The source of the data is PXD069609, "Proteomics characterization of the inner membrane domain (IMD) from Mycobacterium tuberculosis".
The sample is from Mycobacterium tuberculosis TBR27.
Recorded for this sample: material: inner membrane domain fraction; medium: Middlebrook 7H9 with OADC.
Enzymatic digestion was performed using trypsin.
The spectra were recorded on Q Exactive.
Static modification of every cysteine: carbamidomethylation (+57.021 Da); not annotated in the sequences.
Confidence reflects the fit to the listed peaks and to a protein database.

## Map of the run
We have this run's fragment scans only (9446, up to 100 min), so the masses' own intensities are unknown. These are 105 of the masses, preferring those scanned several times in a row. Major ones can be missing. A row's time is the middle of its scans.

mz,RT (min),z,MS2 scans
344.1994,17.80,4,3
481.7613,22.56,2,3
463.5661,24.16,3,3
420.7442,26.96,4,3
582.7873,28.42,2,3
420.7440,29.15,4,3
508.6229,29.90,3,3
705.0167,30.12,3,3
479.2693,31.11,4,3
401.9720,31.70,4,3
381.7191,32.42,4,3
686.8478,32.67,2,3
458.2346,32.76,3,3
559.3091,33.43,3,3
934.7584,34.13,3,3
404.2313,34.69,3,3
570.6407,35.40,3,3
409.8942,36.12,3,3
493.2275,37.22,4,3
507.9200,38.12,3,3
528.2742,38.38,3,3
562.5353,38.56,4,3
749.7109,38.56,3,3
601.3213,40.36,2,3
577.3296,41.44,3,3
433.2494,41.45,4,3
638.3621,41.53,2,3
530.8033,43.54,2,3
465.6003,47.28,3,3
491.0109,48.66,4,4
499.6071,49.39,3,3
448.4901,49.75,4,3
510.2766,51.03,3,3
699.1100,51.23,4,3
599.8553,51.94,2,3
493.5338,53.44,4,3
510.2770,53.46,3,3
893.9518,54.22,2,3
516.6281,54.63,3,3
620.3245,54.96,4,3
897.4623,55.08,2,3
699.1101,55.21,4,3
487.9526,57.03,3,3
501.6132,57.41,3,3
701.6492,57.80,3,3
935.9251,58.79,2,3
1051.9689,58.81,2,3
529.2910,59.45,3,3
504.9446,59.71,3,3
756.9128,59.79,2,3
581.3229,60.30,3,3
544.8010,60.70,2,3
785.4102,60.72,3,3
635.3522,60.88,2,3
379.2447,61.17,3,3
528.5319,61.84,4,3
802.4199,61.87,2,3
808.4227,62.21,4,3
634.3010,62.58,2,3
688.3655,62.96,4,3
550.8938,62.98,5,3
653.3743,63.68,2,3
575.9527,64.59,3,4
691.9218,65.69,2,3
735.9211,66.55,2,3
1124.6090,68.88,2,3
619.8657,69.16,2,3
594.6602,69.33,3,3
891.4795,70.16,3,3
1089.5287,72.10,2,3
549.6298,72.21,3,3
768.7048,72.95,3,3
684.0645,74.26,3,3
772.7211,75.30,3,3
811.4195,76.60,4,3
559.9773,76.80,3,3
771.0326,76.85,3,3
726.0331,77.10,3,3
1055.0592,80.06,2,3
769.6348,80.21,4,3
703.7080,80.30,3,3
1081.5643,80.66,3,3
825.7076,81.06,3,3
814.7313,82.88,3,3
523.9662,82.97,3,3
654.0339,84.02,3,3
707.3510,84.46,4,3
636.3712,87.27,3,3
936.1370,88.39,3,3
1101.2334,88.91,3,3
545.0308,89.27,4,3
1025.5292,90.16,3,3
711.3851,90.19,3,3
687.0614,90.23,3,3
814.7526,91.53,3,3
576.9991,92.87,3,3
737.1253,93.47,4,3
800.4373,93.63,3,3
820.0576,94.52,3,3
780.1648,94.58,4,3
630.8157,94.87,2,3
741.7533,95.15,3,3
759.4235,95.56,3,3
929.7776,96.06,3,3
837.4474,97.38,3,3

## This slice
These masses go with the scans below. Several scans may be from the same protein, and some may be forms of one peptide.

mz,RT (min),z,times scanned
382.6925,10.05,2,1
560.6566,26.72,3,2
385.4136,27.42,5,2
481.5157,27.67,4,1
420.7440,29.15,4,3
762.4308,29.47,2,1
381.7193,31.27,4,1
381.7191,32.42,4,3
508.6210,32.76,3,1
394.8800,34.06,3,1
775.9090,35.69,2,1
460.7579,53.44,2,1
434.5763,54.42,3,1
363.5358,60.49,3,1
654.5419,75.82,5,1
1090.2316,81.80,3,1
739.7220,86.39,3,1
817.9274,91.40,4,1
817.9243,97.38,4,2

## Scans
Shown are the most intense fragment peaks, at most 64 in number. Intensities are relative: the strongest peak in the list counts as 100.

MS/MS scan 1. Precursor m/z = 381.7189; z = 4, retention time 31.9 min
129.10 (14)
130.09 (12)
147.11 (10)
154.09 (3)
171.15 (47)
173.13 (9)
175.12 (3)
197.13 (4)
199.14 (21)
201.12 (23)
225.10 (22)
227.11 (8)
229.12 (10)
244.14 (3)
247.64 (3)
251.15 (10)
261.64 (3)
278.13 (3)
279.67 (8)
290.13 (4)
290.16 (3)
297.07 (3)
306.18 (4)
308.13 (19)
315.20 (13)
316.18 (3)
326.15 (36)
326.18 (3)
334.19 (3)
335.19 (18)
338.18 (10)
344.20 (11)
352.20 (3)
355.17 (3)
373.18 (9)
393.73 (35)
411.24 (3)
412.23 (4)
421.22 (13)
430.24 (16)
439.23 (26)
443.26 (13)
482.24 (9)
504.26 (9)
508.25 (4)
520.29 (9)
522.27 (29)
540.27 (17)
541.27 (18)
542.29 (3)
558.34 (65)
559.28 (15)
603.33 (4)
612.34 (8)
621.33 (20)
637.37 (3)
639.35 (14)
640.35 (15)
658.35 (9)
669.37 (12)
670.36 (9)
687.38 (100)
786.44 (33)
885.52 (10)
Matches:
1. TSHITVVVESRPAK	firm, 99%
Source protein: Large ribosomal subunit protein uL22 (rplV, P9WHC1)
Matched peaks: 129.10 [y1-H2O+]; 130.09 [y1-NH3+]; 147.11 [y1+]; 171.15 [internal VV-CO]; 199.14 [internal VV]; 201.12 [y2-NH3+]; 225.10 [internal SH]; 229.12 [internal VE]; 244.14 [internal SR]; 251.15 [internal HI]; 261.64 [b5-H2O++]; 279.67 [y5++]; 308.13 [b3-H2O+]; 315.20 [y3+]; 326.15 [b3+]; 334.19 [internal HIT-H2O]; 335.19 [y6-H2O++]; 338.18 [internal SHI]; 344.20 [y6++]; 352.20 [internal HIT]; 355.17 [internal ESR-H2O]; 373.18 [internal ESR]; 393.73 [y7++]; 411.24 [a4+]; 412.23 [internal SRPA]; 421.22 [b4-H2O+]; 439.23 [b4+]; 443.26 [y8++]; 522.27 [b5-H2O+]; 540.27 [b5+]; 558.34 [y5+]; 621.33 [b6-H2O+]; 639.35 [b6+]; 669.37 [y6-H2O+]; 670.36 [y6-NH3+]; 687.38 [y6+]; 786.44 [y7+]; 885.52 [y8+]

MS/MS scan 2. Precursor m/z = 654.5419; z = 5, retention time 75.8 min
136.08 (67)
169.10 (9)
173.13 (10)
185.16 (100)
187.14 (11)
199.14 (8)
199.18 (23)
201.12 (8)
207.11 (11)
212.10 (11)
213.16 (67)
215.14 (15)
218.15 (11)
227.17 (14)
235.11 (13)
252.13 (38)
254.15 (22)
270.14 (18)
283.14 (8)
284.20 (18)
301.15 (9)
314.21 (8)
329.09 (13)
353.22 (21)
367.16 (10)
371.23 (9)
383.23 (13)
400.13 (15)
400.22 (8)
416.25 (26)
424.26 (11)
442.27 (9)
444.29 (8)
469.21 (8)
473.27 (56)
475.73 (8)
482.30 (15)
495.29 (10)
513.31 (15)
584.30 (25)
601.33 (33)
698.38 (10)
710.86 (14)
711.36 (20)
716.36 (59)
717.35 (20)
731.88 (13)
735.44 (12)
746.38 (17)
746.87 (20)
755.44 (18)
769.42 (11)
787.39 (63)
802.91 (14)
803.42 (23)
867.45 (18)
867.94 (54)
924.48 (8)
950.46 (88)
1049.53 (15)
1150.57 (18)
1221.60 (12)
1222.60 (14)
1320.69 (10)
Matches:
1. VIASAAANAQNNGGLDPATLVVATVYADQGPTAK	firm, 99%
Source protein: Large ribosomal subunit protein uL22 (rplV, P9WHC1)
Matched peaks: 136.08 [imm(Y)]; 169.10 [internal PA]; 185.16 [a2+]; 187.14 [internal TL-CO]; 199.14 [internal VV]; 201.12 [y2-NH3+]; 207.11 [internal YA-CO]; 213.16 [b2+]; 215.14 [internal TL]; 218.15 [y2+]; 235.11 [internal YA]; 252.13 [internal PAT-H2O]; 270.14 [internal PAT]; 283.14 [internal QGP]; 284.20 [b3+]; 301.15 [internal ASAA]; 314.21 [internal TLV]; 353.22 [b4-H2O+]; 371.23 [b4+]; 383.23 [internal PATL]; 416.25 [y4+]; 424.26 [b5-H2O+]; 442.27 [b5+]; 473.27 [y5+]; 475.73 [y9++]; 482.30 [internal PATLV]; 495.29 [b6-H2O+]; 513.31 [b6+]; 584.30 [y6-NH3+]; 601.33 [y6+]; 698.38 [b8+]; 716.36 [y7+]; 717.35 [y7+ iso1]; 769.42 [b9+]; 787.39 [y8+]; 950.46 [y9+]; 1049.53 [y10+]; 1150.57 [y11+]; 1221.60 [y12+]; 1222.60 [y12+ iso1]; 1320.69 [y13+]

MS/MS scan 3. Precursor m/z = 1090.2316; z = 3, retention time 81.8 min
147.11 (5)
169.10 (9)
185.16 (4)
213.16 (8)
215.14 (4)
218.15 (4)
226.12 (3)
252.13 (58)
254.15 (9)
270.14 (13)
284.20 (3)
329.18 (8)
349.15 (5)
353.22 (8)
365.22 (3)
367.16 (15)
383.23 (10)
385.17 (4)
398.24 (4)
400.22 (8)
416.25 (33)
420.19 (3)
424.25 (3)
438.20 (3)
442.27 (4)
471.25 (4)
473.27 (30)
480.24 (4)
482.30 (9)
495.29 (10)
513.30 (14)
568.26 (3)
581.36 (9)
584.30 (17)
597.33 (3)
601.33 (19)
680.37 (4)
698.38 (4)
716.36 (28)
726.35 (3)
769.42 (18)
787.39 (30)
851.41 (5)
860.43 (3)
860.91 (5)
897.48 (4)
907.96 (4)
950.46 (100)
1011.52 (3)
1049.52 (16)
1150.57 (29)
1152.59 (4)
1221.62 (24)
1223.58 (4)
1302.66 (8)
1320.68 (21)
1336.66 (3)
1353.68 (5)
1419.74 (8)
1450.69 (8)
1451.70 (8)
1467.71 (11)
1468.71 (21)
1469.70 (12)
Same neutral mass as scan 2, in a different charge state, but 6 min later. The peaks in common include that scan's y6+, y7+, y8+, y9+, y10+, y11+, y12+ and y13+.
Matches:
1. VIASAAANAQNNGGLDPATLVVATVYADQGPTAK	firm, 99%
Source protein: Large ribosomal subunit protein uL22 (rplV, P9WHC1)
Matched peaks: 147.11 [y1+]; 169.10 [internal PA]; 185.16 [a2+]; 213.16 [b2+]; 215.14 [internal TL]; 218.15 [y2+]; 252.13 [internal PAT-H2O]; 270.14 [internal PAT]; 284.20 [b3+]; 353.22 [b4-H2O+]; 383.23 [internal PATL]; 385.17 [internal DPAT]; 398.24 [y4-H2O+]; 416.25 [y4+]; 424.25 [b5-H2O+]; 442.27 [b5+]; 473.27 [y5+]; 482.30 [internal PATLV]; 495.29 [b6-H2O+]; 513.30 [b6+]; 581.36 [internal PATLVV]; 584.30 [y6-NH3+]; 601.33 [y6+]; 680.37 [b8-H2O+]; 698.38 [b8+]; 716.36 [y7+]; 769.42 [b9+]; 787.39 [y8+]; 897.48 [b10+]; 950.46 [y9+]; 1011.52 [b11+]; 1049.52 [y10+]; 1150.57 [y11+]; 1221.62 [y12+]; 1302.66 [y13-H2O+]; 1320.68 [y13+]; 1419.74 [y14+]; 1450.69 [b16-NH3+]; 1451.70 [b16-NH3+ iso1]; 1467.71 [b16+]

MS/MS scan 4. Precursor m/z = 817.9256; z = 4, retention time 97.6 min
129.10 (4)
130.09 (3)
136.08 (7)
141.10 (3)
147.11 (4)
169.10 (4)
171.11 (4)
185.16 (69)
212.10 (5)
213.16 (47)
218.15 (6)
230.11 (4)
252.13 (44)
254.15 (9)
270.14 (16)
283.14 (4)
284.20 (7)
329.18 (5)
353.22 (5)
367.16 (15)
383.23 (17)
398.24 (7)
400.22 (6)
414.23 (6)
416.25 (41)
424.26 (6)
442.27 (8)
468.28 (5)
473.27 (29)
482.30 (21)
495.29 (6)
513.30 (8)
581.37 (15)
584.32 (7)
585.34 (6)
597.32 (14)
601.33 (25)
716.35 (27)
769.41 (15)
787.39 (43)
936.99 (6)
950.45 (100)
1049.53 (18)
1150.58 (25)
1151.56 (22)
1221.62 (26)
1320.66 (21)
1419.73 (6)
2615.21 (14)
Same neutral mass as scan 2, at another charge, but 22 min later. The peaks in common include that scan's y6+, y7+, y8+, y9+, y10+, y11+, y12+ and y13+.
Matches:
1. VIASAAANAQNNGGLDPATLVVATVYADQGPTAK	firm, 99%
Source protein: Large ribosomal subunit protein uL22 (rplV, P9WHC1)
Matched peaks: 129.10 [y1-H2O+]; 130.09 [y1-NH3+]; 136.08 [imm(Y)]; 141.10 [internal PA-CO]; 147.11 [y1+]; 169.10 [internal PA]; 171.11 [internal GL]; 185.16 [a2+]; 212.10 [internal ASA-H2O]; 213.16 [b2+]; 218.15 [y2+]; 230.11 [internal ASA]; 252.13 [internal PAT-H2O]; 270.14 [internal PAT]; 283.14 [internal QGP]; 284.20 [b3+]; 353.22 [b4-H2O+]; 383.23 [internal PATL]; 398.24 [y4-H2O+]; 416.25 [y4+]; 424.26 [b5-H2O+]; 442.27 [b5+]; 473.27 [y5+]; 482.30 [internal PATLV]; 495.29 [b6-H2O+]; 513.30 [b6+]; 581.37 [internal PATLVV]; 601.33 [y6+]; 716.35 [y7+]; 769.41 [b9+]; 787.39 [y8+]; 950.45 [y9+]; 1049.53 [y10+]; 1150.58 [y11+]; 1151.56 [y11+ iso1]; 1221.62 [y12+]; 1320.66 [y13+]; 1419.73 [y14+]

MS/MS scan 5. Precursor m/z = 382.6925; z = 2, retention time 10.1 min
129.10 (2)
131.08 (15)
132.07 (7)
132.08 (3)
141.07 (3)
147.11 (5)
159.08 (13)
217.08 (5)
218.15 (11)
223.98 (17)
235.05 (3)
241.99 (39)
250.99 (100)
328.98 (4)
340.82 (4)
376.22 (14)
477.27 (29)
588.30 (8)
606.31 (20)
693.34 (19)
Matches:
1. ASETSAAK	firm, 99%
Source protein: Large ribosomal subunit protein uL22 (rplV, P9WHC1)
Matched peaks: 129.10 [y1-H2O+]; 131.08 [a2+]; 141.07 [b2-H2O+]; 147.11 [y1+]; 159.08 [b2+]; 217.08 [internal SE]; 218.15 [y2+]; 376.22 [y4+]; 477.27 [y5+]; 588.30 [y6-H2O+]; 606.31 [y6+]; 693.34 [y7+]

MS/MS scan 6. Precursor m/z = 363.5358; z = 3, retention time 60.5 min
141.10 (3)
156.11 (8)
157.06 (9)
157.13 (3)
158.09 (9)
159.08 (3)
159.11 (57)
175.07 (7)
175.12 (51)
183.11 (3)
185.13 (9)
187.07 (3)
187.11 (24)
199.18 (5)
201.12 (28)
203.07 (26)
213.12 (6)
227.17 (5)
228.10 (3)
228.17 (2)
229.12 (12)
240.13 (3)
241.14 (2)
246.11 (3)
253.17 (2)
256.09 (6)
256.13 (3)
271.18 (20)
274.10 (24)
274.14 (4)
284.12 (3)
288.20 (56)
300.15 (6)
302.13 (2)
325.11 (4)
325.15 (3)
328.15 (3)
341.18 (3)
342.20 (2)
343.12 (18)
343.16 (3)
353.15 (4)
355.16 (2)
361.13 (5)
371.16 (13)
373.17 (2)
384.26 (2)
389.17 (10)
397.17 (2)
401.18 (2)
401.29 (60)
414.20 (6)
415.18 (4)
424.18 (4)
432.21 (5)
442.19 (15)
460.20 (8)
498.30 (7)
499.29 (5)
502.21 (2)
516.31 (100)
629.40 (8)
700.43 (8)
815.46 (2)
Matches:
1. SVSDALDILR	firm, 99%
Source protein: Large ribosomal subunit protein uL22 (rplV, P9WHC1)
Matched peaks: 157.13 [internal AL-CO]; 158.09 [y1-NH3+]; 159.08 [internal DA-CO]; 159.11 [a2+]; 175.07 [internal SD-CO]; 175.12 [y1+]; 185.13 [internal AL]; 187.07 [internal DA]; 187.11 [b2+]; 199.18 [internal IL-CO]; 201.12 [internal LD-CO]; 203.07 [internal SD]; 227.17 [internal IL]; 229.12 [internal LD]; 256.09 [internal SDA-H2O]; 256.13 [b3-H2O+]; 271.18 [y2-NH3+]; 274.10 [internal SDA]; 274.14 [b3+]; 284.12 [internal VSD-H2O]; 288.20 [y2+]; 300.15 [internal DAL]; 302.13 [internal VSD]; 342.20 [y6-NH3++]; 371.16 [b4-H2O+]; 373.17 [internal VSDA]; 384.26 [y3-NH3+]; 389.17 [b4+]; 401.29 [y3+]; 415.18 [internal DALD]; 432.21 [a5+]; 442.19 [b5-H2O+]; 460.20 [b5+]; 498.30 [y4-H2O+]; 499.29 [y4-NH3+]; 516.31 [y4+]; 629.40 [y5+]; 700.43 [y6+]; 815.46 [y7+]

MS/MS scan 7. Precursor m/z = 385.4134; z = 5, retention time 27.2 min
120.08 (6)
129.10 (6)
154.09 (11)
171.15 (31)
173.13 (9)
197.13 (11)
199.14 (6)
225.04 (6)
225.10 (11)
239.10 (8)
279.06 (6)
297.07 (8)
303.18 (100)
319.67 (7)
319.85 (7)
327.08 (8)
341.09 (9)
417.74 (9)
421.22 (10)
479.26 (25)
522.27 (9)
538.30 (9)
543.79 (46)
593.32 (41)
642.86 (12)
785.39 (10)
Against scan 1, this peptide measures about 399.18 Da heavier. Moved by the same mass, divided by the ion's charge: scan 1's y5++ to 479.26 (y8++ here), y6++ to 543.79 (y9++ here), y7++ to 593.32 (y10++ here), y8++ to 642.86 (y11++ here).
Matches:
1. TSHITVVVESRPAKDQR	good, 90%
Source protein: Large ribosomal subunit protein uL22 (rplV, P9WHC1)
Matched peaks: 171.15 [internal VV-CO]; 199.14 [internal VV]; 225.10 [internal SH]; 303.18 [y2+]; 319.85 [y8+++]; 421.22 [b4-H2O+]; 479.26 [y8++]; 522.27 [b5-H2O+]; 543.79 [y9++]; 593.32 [y10++]; 642.86 [y11++]

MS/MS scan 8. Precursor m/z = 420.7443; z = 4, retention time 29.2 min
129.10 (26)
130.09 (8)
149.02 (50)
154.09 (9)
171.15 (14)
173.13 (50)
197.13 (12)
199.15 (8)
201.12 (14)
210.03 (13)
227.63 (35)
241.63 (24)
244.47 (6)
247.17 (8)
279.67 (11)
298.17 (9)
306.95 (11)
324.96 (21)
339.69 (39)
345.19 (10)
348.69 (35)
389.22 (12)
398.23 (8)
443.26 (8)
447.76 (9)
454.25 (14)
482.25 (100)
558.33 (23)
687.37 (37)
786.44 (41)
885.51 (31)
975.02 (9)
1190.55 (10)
Against scan 1, the neutral mass is about 156.10 Da heavier. The peaks in common include scan 1's y5+, y5++, y6+, y7+, y8+ and y8++. Moved by the same mass: that scan's b3+ to 482.25 (b4+ here).
Matches:
1. RTSHITVVVESRPAK	firm, 99%
Source protein: Large ribosomal subunit protein uL22 (rplV, P9WHC1)
Matched peaks: 129.10 [y1-H2O+]; 130.09 [y1-NH3+]; 171.15 [internal VV-CO]; 199.15 [internal VV]; 201.12 [y2-NH3+]; 241.63 [b4++]; 279.67 [y5++]; 298.17 [b5++]; 339.69 [b6-H2O++]; 345.19 [b3+]; 348.69 [b6++]; 389.22 [b7-H2O++]; 398.23 [b7++]; 443.26 [y8++]; 447.76 [b8++]; 454.25 [a4+]; 482.25 [b4+]; 558.33 [y5+]; 687.37 [y6+]; 786.44 [y7+]; 885.51 [y8+]

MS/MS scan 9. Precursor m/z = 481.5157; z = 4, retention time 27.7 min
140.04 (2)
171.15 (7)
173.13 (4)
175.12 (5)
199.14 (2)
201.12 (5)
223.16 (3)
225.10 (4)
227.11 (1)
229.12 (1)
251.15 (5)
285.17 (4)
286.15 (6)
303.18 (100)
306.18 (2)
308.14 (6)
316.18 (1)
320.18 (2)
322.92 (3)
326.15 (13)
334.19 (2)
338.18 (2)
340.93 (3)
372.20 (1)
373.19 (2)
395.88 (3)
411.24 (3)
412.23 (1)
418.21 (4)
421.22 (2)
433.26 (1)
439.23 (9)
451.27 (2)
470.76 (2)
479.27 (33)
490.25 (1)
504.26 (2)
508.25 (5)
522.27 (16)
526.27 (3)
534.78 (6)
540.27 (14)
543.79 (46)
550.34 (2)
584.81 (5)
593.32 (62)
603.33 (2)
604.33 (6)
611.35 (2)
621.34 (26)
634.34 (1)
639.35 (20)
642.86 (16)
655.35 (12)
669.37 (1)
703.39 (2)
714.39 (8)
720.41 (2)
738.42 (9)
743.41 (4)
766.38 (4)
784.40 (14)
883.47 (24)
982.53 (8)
The same neutral mass as scan 7, in a different charge state. The peaks in common include scan 7's y2+, y8++, y9++, y10++ and y11++.
Matches:
1. TSHITVVVESRPAKDQR	firm, 99%
Source protein: Large ribosomal subunit protein uL22 (rplV, P9WHC1)
Matched peaks: 171.15 [internal VV-CO]; 173.13 [internal TV-CO]; 175.12 [y1+]; 199.14 [internal VV]; 201.12 [internal TV]; 223.16 [internal HI-CO]; 225.10 [internal SH]; 229.12 [internal VE]; 251.15 [internal HI]; 285.17 [y2-H2O+]; 286.15 [y2-NH3+]; 303.18 [y2+]; 308.14 [b3-H2O+]; 320.18 [b6++]; 326.15 [b3+]; 338.18 [internal SHI]; 373.19 [internal ESR]; 395.88 [y10+++]; 411.24 [a4+]; 412.23 [internal SRPA]; 418.21 [y3+]; 421.22 [b4-H2O+]; 439.23 [b4+]; 451.27 [internal HITV]; 470.76 [y8-NH3++]; 479.27 [y8++]; 522.27 [b5-H2O+]; 534.78 [y9-H2O++]; 540.27 [b5+]; 543.79 [y9++]; 584.81 [y10-NH3++]; 593.32 [y10++]; 611.35 [a6+]; 621.34 [b6-H2O+]; 634.34 [y11-NH3++]; 639.35 [b6+]; 642.86 [y11++]; 714.39 [y6+]; 720.41 [b7-H2O+]; 738.42 [b7+]

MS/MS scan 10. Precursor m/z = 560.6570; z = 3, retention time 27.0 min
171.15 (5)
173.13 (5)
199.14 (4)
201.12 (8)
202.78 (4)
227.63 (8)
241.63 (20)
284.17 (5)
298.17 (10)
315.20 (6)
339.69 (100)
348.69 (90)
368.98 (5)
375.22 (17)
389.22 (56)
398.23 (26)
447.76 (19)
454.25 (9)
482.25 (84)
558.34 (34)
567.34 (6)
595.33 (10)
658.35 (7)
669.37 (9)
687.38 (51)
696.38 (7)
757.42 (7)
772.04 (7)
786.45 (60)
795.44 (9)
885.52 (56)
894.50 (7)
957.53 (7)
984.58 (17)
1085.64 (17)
Same neutral mass as scan 8, at another charge, but 2 min earlier. The peaks in common include that scan's b5++, b6++, b7++, b8++, y5+, y6+, y7+ and y8+.
Matches:
1. RTSHITVVVESRPAK	firm, 99%
Source protein: Large ribosomal subunit protein uL22 (rplV, P9WHC1)
Matched peaks: 171.15 [internal VV-CO]; 199.14 [internal VV]; 201.12 [y2-NH3+]; 241.63 [b4++]; 298.17 [b5++]; 315.20 [y3+]; 339.69 [b6-H2O++]; 348.69 [b6++]; 389.22 [b7-H2O++]; 398.23 [b7++]; 447.76 [b8++]; 454.25 [a4+]; 482.25 [b4+]; 558.34 [y5+]; 567.34 [a5+]; 595.33 [b5+]; 669.37 [y6-H2O+]; 687.38 [y6+]; 696.38 [b6+]; 786.45 [y7+]; 885.52 [y8+]; 984.58 [y9+]; 1085.64 [y10+]

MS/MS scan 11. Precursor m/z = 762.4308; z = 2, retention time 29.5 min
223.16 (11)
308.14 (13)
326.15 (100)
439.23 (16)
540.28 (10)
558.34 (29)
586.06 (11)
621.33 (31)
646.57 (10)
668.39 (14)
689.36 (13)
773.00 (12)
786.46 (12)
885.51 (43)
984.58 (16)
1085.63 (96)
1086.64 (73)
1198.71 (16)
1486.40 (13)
The same neutral mass as scan 1, in a different charge state, but 2 min earlier. The peaks in common include that scan's b3+, b4+, b5+, y5+, y7+ and y8+.
Matches:
1. TSHITVVVESRPAK	firm, 99%
Source protein: Large ribosomal subunit protein uL22 (rplV, P9WHC1)
Matched peaks: 308.14 [b3-H2O+]; 326.15 [b3+]; 439.23 [b4+]; 540.28 [b5+]; 558.34 [y5+]; 621.33 [b6-H2O+]; 668.39 [y12++]; 689.36 [b13++]; 786.46 [y7+]; 885.51 [y8+]; 984.58 [y9+]; 1085.63 [y10+]; 1086.64 [y10+ iso1]; 1198.71 [y11+]

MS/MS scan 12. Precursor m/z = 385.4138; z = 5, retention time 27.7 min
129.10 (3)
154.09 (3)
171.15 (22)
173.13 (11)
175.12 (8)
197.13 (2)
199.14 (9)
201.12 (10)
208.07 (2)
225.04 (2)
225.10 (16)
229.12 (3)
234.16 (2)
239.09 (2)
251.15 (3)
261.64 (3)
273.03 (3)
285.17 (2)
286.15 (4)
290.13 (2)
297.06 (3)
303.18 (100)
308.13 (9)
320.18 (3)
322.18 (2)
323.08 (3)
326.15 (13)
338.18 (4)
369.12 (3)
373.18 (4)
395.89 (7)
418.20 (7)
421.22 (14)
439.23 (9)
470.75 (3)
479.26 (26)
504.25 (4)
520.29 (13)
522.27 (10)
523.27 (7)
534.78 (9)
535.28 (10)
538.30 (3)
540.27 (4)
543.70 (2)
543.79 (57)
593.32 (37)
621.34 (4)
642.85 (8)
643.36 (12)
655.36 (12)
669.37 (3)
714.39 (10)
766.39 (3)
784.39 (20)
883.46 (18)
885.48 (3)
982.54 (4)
Same neutral mass as scan 9, in a different charge state and at about the same time. Recurring here: that scan's y2+, y3+, y6+, y8++, y9++, y10++, y10+++ and y11++.
Matches:
1. TSHITVVVESRPAKDQR	firm, 98%
Source protein: Large ribosomal subunit protein uL22 (rplV, P9WHC1)
Matched peaks: 171.15 [internal VV-CO]; 173.13 [internal TV-CO]; 175.12 [y1+]; 199.14 [internal VV]; 201.12 [internal TV]; 225.10 [internal SH]; 229.12 [internal VE]; 251.15 [internal HI]; 261.64 [b5-H2O++]; 285.17 [y2-H2O+]; 286.15 [y2-NH3+]; 303.18 [y2+]; 308.13 [b3-H2O+]; 320.18 [b6++]; 326.15 [b3+]; 338.18 [internal SHI]; 373.18 [internal ESR]; 395.89 [y10+++]; 418.20 [y3+]; 421.22 [b4-H2O+]; 439.23 [b4+]; 470.75 [y8-NH3++]; 479.26 [y8++]; 522.27 [b5-H2O+]; 523.27 [b5-H2O+ iso1]; 534.78 [y9-H2O++]; 535.28 [y9-NH3++]; 540.27 [b5+]; 543.79 [y9++]; 593.32 [y10++]; 621.34 [b6-H2O+]; 642.85 [y11++]; 643.36 [y11++ iso1]; 714.39 [y6+]

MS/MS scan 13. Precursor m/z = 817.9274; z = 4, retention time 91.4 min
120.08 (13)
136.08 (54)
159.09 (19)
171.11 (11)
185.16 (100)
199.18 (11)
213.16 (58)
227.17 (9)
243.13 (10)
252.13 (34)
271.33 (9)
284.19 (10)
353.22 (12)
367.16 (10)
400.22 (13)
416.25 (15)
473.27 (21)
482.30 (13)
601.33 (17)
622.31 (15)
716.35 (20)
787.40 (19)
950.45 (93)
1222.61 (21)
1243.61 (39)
The same precursor as scan 4, but 6 min earlier. The peaks in common include that scan's b2+, b3+, y4+, y5+, y6+, y7+, y8+ and y9+.
Matches:
1. VIASAAANAQNNGGLDPATLVVATVYADQGPTAK	tentative, 60%
Source protein: Large ribosomal subunit protein uL22 (rplV, P9WHC1), if the peptide is right
Matched peaks: 136.08 [imm(Y)]; 171.11 [internal GL]; 185.16 [a2+]; 213.16 [b2+]; 284.19 [b3+]; 353.22 [b4-H2O+]; 416.25 [y4+]; 473.27 [y5+]; 482.30 [internal PATLV]; 601.33 [y6+]; 716.35 [y7+]; 787.40 [y8+]; 950.45 [y9+]

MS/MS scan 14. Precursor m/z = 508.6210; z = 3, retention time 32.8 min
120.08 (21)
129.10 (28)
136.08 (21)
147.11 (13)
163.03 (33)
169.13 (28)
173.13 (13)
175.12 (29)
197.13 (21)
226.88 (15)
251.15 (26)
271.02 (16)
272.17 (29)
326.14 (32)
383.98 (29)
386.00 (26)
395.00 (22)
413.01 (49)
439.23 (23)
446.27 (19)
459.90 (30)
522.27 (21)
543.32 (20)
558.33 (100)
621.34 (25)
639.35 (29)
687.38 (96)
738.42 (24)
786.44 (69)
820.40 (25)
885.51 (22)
Same neutral mass as scan 1, at another charge. Shared peaks include that scan's b3+, b4+, b6+, y1+, y5+, y6+, y7+ and y8+.
Matches:
1. TSHITVVVESRPAK	firm, 99%
Source protein: Large ribosomal subunit protein uL22 (rplV, P9WHC1)
Matched peaks: 129.10 [y1-H2O+]; 147.11 [y1+]; 251.15 [internal HI]; 326.14 [b3+]; 439.23 [b4+]; 522.27 [b5-H2O+]; 543.32 [y10++]; 558.33 [y5+]; 621.34 [b6-H2O+]; 639.35 [b6+]; 687.38 [y6+]; 738.42 [b7+]; 786.44 [y7+]; 885.51 [y8+]

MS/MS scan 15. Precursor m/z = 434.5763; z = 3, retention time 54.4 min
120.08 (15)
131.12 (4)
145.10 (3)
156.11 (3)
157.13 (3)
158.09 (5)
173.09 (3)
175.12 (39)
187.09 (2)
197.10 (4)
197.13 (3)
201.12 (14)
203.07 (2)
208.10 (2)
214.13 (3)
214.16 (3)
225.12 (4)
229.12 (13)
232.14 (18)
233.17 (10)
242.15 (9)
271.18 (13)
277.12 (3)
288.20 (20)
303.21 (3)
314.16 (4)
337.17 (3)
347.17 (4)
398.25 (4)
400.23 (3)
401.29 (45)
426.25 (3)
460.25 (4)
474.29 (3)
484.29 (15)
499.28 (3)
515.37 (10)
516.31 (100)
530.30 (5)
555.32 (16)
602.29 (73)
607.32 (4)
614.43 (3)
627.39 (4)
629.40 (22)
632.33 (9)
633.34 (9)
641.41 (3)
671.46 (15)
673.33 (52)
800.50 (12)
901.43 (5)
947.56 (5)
Against scan 6, the neutral mass is about 213.12 Da heavier. Shared peaks include that scan's y1+, y2+, y3+, y4+ and y5+. Moved by the same mass: scan 6's b2+ to 400.23 (b4+ here), b4+ to 602.29 (b6+ here), b5+ to 673.33 (b7+ here).
Matches:
1. GRSVSDALDILR	firm, 99%
Source protein: Large ribosomal subunit protein uL22 (rplV, P9WHC1)
Matched peaks: 158.09 [y1-NH3+]; 175.12 [y1+]; 197.10 [b2-NH3+]; 201.12 [internal LD-CO]; 203.07 [internal SD]; 214.13 [b2+]; 229.12 [internal LD]; 271.18 [y2-NH3+]; 288.20 [y2+]; 337.17 [b7++]; 400.23 [b4+]; 401.29 [y3+]; 516.31 [y4+]; 602.29 [b6+]; 629.40 [y5+]; 673.33 [b7+]; 901.43 [b9+]
Looks chimeric with: RVLDALTALDGR (3+, m/z 433.92): 232.14 [y2+]; 347.17 [y3+]; 460.25 [y4+]; 484.29 [b4+]; 555.32 [b5+]; 632.33 [y6+]

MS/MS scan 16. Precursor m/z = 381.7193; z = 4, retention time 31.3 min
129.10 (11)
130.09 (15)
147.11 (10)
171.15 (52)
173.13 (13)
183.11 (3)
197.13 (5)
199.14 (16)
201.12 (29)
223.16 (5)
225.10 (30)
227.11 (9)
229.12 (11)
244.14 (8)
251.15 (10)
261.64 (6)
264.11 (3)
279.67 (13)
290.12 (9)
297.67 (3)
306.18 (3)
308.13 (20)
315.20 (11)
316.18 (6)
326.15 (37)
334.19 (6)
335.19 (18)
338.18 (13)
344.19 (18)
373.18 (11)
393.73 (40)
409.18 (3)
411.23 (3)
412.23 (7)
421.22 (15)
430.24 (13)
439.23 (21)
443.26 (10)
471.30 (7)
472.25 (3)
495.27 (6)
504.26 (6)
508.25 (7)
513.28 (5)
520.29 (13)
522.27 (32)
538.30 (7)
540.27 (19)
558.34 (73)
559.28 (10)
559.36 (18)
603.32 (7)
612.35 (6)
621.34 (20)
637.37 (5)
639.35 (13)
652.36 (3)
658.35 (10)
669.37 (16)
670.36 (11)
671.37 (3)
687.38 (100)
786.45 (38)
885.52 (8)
The same neutral mass as scan 11, at another charge, but 2 min later. Recurring here: that scan's b3+, b4+, y5+, y7+ and y8+.
Matches:
1. TSHITVVVESRPAK	firm, 99%
Source protein: Large ribosomal subunit protein uL22 (rplV, P9WHC1)
Matched peaks: 129.10 [y1-H2O+]; 130.09 [y1-NH3+]; 147.11 [y1+]; 171.15 [internal VV-CO]; 199.14 [internal VV]; 201.12 [y2-NH3+]; 223.16 [internal HI-CO]; 225.10 [internal SH]; 229.12 [internal VE]; 244.14 [internal SR]; 251.15 [internal HI]; 261.64 [b5-H2O++]; 279.67 [y5++]; 308.13 [b3-H2O+]; 315.20 [y3+]; 326.15 [b3+]; 335.19 [y6-H2O++]; 338.18 [internal SHI]; 344.19 [y6++]; 373.18 [internal ESR]; 393.73 [y7++]; 411.23 [a4+]; 412.23 [internal SRPA]; 421.22 [b4-H2O+]; 439.23 [b4+]; 443.26 [y8++]; 471.30 [y4+]; 472.25 [internal VESR]; 522.27 [b5-H2O+]; 558.34 [y5+]; 621.34 [b6-H2O+]; 639.35 [b6+]; 669.37 [y6-H2O+]; 670.36 [y6-H2O+ iso1]; 671.37 [y6-H2O+ iso2]; 687.38 [y6+]; 786.45 [y7+]; 885.52 [y8+]

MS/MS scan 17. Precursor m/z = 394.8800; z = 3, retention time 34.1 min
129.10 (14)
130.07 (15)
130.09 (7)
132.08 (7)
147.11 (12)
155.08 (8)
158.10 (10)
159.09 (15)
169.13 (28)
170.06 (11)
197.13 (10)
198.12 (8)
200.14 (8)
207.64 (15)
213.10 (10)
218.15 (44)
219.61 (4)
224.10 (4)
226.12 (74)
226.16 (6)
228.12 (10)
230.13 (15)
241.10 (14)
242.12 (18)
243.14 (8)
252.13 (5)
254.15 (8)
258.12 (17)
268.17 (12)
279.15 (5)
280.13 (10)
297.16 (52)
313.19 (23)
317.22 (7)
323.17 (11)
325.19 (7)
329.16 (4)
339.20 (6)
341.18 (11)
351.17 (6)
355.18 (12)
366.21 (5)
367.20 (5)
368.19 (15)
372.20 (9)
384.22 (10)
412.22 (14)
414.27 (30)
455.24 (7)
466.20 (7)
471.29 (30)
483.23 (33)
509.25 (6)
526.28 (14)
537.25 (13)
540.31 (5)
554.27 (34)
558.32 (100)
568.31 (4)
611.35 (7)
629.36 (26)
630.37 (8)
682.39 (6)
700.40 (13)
Matches:
1. WAPQAASGPVAK	firm, 99%
Source protein: Large ribosomal subunit protein uL22 (rplV, P9WHC1)
Matched peaks: 129.10 [y1-H2O+]; 130.09 [y1-NH3+]; 147.11 [y1+]; 155.08 [internal GP]; 159.09 [imm(W)]; 169.13 [internal PV-CO]; 197.13 [internal PV]; 198.12 [internal PQ-CO]; 200.14 [y2-H2O+]; 207.64 [y4++]; 218.15 [y2+]; 224.10 [internal SGP-H2O]; 226.12 [internal PQ]; 230.13 [a2+]; 242.12 [internal SGP]; 254.15 [internal GPV]; 258.12 [b2+]; 268.17 [internal PVA]; 297.16 [internal APQ]; 317.22 [y3+]; 325.19 [internal GPVA]; 341.18 [internal SGPV]; 355.18 [b3+]; 368.19 [internal APQA]; 414.27 [y4+]; 455.24 [a4+]; 466.20 [b4-NH3+]; 471.29 [y5+]; 483.23 [b4+]; 526.28 [a5+]; 537.25 [b5-NH3+]; 540.31 [y6-H2O+]; 554.27 [b5+]; 558.32 [y6+]; 611.35 [y7-H2O+]; 629.36 [y7+]; 630.37 [y7+ iso1]; 682.39 [y8-H2O+]; 700.40 [y8+]

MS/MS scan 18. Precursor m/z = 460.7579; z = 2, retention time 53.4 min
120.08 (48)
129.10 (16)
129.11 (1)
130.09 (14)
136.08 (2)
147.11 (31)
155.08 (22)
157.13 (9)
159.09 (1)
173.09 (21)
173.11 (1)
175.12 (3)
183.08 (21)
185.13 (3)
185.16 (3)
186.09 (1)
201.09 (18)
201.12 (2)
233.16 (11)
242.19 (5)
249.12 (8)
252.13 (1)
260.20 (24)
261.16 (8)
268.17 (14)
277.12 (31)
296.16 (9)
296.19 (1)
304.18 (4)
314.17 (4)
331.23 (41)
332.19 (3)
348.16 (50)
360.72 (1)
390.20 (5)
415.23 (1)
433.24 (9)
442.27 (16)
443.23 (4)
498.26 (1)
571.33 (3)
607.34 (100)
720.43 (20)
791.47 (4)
Matches:
1. EAIFEALK	firm, 99%
Source protein: Alkyl hydroperoxide reductase AhpD (ahpD, P9WQB5)
Matched peaks: 120.08 [imm(F)]; 129.10 [y1-H2O+]; 130.09 [y1-NH3+]; 147.11 [y1+]; 157.13 [internal AI-CO]; 173.09 [a2+]; 183.08 [b2-H2O+]; 185.13 [internal AI]; 201.09 [b2+]; 233.16 [internal IF-CO]; 242.19 [y2-H2O+]; 249.12 [internal FE-CO]; 260.20 [y2+]; 261.16 [internal IF]; 277.12 [internal FE]; 296.16 [b3-H2O+]; 304.18 [y5++]; 314.17 [b3+]; 331.23 [y3+]; 332.19 [internal AIF]; 348.16 [internal FEA]; 360.72 [y6++]; 390.20 [internal IFE]; 442.27 [y4-H2O+]; 443.23 [b4-H2O+]; 607.34 [y5+]; 720.43 [y6+]; 791.47 [y7+]

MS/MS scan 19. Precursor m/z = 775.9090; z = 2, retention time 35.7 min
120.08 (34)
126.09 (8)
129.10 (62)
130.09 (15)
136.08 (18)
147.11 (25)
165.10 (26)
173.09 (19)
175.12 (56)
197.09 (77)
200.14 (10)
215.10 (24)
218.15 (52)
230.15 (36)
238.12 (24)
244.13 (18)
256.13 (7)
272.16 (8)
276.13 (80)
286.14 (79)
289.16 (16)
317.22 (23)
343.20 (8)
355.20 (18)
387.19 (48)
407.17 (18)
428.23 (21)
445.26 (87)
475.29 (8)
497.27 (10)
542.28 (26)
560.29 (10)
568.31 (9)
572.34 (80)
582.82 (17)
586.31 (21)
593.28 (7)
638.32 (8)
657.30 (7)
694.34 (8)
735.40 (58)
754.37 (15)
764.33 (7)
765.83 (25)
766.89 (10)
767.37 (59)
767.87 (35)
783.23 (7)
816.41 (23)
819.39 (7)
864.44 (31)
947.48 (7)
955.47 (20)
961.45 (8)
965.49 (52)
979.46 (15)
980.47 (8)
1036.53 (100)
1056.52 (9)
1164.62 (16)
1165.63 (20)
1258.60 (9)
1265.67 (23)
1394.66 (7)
Matches:
1. (+42.01)-TAATKATEYPSAVAK	firm, 99%
Source protein: Large ribosomal subunit protein uL22 (rplV, P9WHC1)
Matched peaks: 129.10 [y1-H2O+]; 130.09 [y1-NH3+]; 136.08 [imm(Y)]; 147.11 [y1+]; 173.09 [internal AT]; 197.09 [b2-H2O+]; 200.14 [y2-H2O+]; 215.10 [b2+]; 218.15 [y2+]; 230.15 [internal TK]; 238.12 [internal PSA-H2O]; 244.13 [internal AAT]; 256.13 [internal PSA]; 286.14 [b3+]; 317.22 [y3+]; 355.20 [internal PSAV]; 387.19 [b4+]; 475.29 [y5+]; 497.27 [b5-H2O+]; 568.31 [b6-H2O+]; 572.34 [y6+]; 582.82 [y11++]; 586.31 [b6+]; 694.34 [b14-NH3++]; 735.40 [y7+]; 816.41 [b8+]; 864.44 [y8+]; 947.48 [y9-H2O+]; 961.45 [b9-H2O+]; 965.49 [y9+]; 1036.53 [y10+]; 1164.62 [y11+]; 1165.63 [y11+ iso1]; 1265.67 [y12+]

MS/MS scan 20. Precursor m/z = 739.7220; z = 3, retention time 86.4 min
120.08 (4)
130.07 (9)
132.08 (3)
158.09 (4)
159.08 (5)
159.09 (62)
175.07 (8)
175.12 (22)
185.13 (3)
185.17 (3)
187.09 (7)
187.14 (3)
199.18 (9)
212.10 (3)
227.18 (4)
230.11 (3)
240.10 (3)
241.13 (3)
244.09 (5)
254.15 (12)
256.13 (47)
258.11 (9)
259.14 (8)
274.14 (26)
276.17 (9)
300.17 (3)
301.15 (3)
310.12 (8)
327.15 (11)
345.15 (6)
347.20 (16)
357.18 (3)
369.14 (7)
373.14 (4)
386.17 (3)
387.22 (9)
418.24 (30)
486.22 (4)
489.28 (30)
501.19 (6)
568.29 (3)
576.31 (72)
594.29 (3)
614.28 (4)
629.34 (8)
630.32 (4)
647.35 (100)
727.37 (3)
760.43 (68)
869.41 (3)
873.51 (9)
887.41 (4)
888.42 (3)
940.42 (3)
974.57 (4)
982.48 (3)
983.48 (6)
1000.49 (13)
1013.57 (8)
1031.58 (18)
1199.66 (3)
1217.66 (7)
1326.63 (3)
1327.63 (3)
Matches:
1. SSVLDQEQLWGTLLASAAATR	firm, 99%
Source protein: Alkyl hydroperoxide reductase AhpD (ahpD, P9WQB5)
Matched peaks: 158.09 [y1-NH3+]; 159.08 [internal GT]; 159.09 [imm(W)]; 175.07 [b2+]; 175.12 [y1+]; 185.13 [internal LA]; 199.18 [internal LL-CO]; 212.10 [internal ASA-H2O]; 227.18 [internal LL]; 230.11 [internal ASA]; 240.10 [internal QE-H2O]; 244.09 [internal DQ]; 256.13 [b3-H2O+]; 258.11 [internal QE]; 259.14 [y2-NH3+]; 274.14 [b3+]; 276.17 [y2+]; 300.17 [internal LW]; 301.15 [internal ASAA]; 327.15 [internal WGT-H2O]; 345.15 [internal WGT]; 347.20 [y3+]; 357.18 [internal LDQ]; 373.14 [internal DQE]; 386.17 [internal QEQ]; 387.22 [b4+]; 418.24 [y4+]; 486.22 [internal LDQE]; 489.28 [y5+]; 501.19 [internal DQEQ]; 576.31 [y6+]; 629.34 [y7-H2O+]; 647.35 [y7+]; 760.43 [y8+]; 873.51 [y9+]; 887.41 [b8+]; 888.42 [b8+ iso1]; 974.57 [y10+]; 982.48 [b9-H2O+]; 983.48 [b9-NH3+]; 1000.49 [b9+]; 1013.57 [y11-H2O+]; 1031.58 [y11+]; 1199.66 [y12-H2O+]; 1217.66 [y12+]; 1326.63 [b12-H2O+]; 1327.63 [b12-H2O+ iso1]

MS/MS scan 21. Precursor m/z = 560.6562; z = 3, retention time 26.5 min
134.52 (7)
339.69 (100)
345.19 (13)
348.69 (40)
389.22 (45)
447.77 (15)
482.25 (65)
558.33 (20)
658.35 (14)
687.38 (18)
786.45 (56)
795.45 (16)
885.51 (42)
The same neutral mass as scan 8, at another charge, but 3 min earlier. The peaks in common include that scan's b3+, b4+, b6++, b8++, y5+, y6+, y7+ and y8+.
Matches:
1. RTSHITVVVESRPAK	firm, 99%
Source protein: Large ribosomal subunit protein uL22 (rplV, P9WHC1)
Matched peaks: 339.69 [b6-H2O++]; 345.19 [b3+]; 348.69 [b6++]; 389.22 [b7-H2O++]; 447.77 [b8++]; 482.25 [b4+]; 558.33 [y5+]; 687.38 [y6+]; 786.45 [y7+]; 795.45 [b7+]; 885.51 [y8+]

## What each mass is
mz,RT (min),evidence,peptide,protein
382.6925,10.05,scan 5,ASETSAAK,rplV
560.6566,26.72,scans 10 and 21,RTSHITVVVESRPAK,rplV
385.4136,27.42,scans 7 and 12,TSHITVVVESRPAKDQR,rplV
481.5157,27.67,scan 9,TSHITVVVESRPAKDQR,rplV
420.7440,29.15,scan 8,RTSHITVVVESRPAK,rplV
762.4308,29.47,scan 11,TSHITVVVESRPAK,rplV
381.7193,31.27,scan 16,TSHITVVVESRPAK,rplV
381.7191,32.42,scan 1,TSHITVVVESRPAK,rplV
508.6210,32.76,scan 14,TSHITVVVESRPAK,rplV
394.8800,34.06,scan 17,WAPQAASGPVAK,rplV
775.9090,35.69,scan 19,(+42.01)-TAATKATEYPSAVAK,rplV
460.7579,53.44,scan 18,EAIFEALK,ahpD
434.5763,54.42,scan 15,GRSVSDALDILR,rplV
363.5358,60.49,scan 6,SVSDALDILR,rplV
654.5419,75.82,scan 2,VIASAAANAQNNGGLDPATLVVATVYADQGPTAK,rplV
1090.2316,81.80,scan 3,VIASAAANAQNNGGLDPATLVVATVYADQGPTAK,rplV
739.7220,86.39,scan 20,SSVLDQEQLWGTLLASAAATR,ahpD
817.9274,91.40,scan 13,VIASAAANAQNNGGLDPATLVVATVYADQGPTAK (uncertain),"rplV, if the peptide is right"
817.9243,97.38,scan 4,VIASAAANAQNNGGLDPATLVVATVYADQGPTAK,rplV

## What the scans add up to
- Scans 1, 2, 3, 4, 5, 6, 7, 8, 9, 10, 11, 12, 14, 15, 16, 17, 19 and 21: 9 peptides of Large ribosomal subunit protein uL22 (rplV, P9WHC1). These scans cover residues 2-16, 36-93, 109-126 and 186-193 of its 197 residues. Scan 13 may belong here too.
- Scans 18 and 20: 2 peptides of Alkyl hydroperoxide reductase AhpD (ahpD, P9WQB5). These scans cover residues 27-47 and 149-156 of its 177 residues.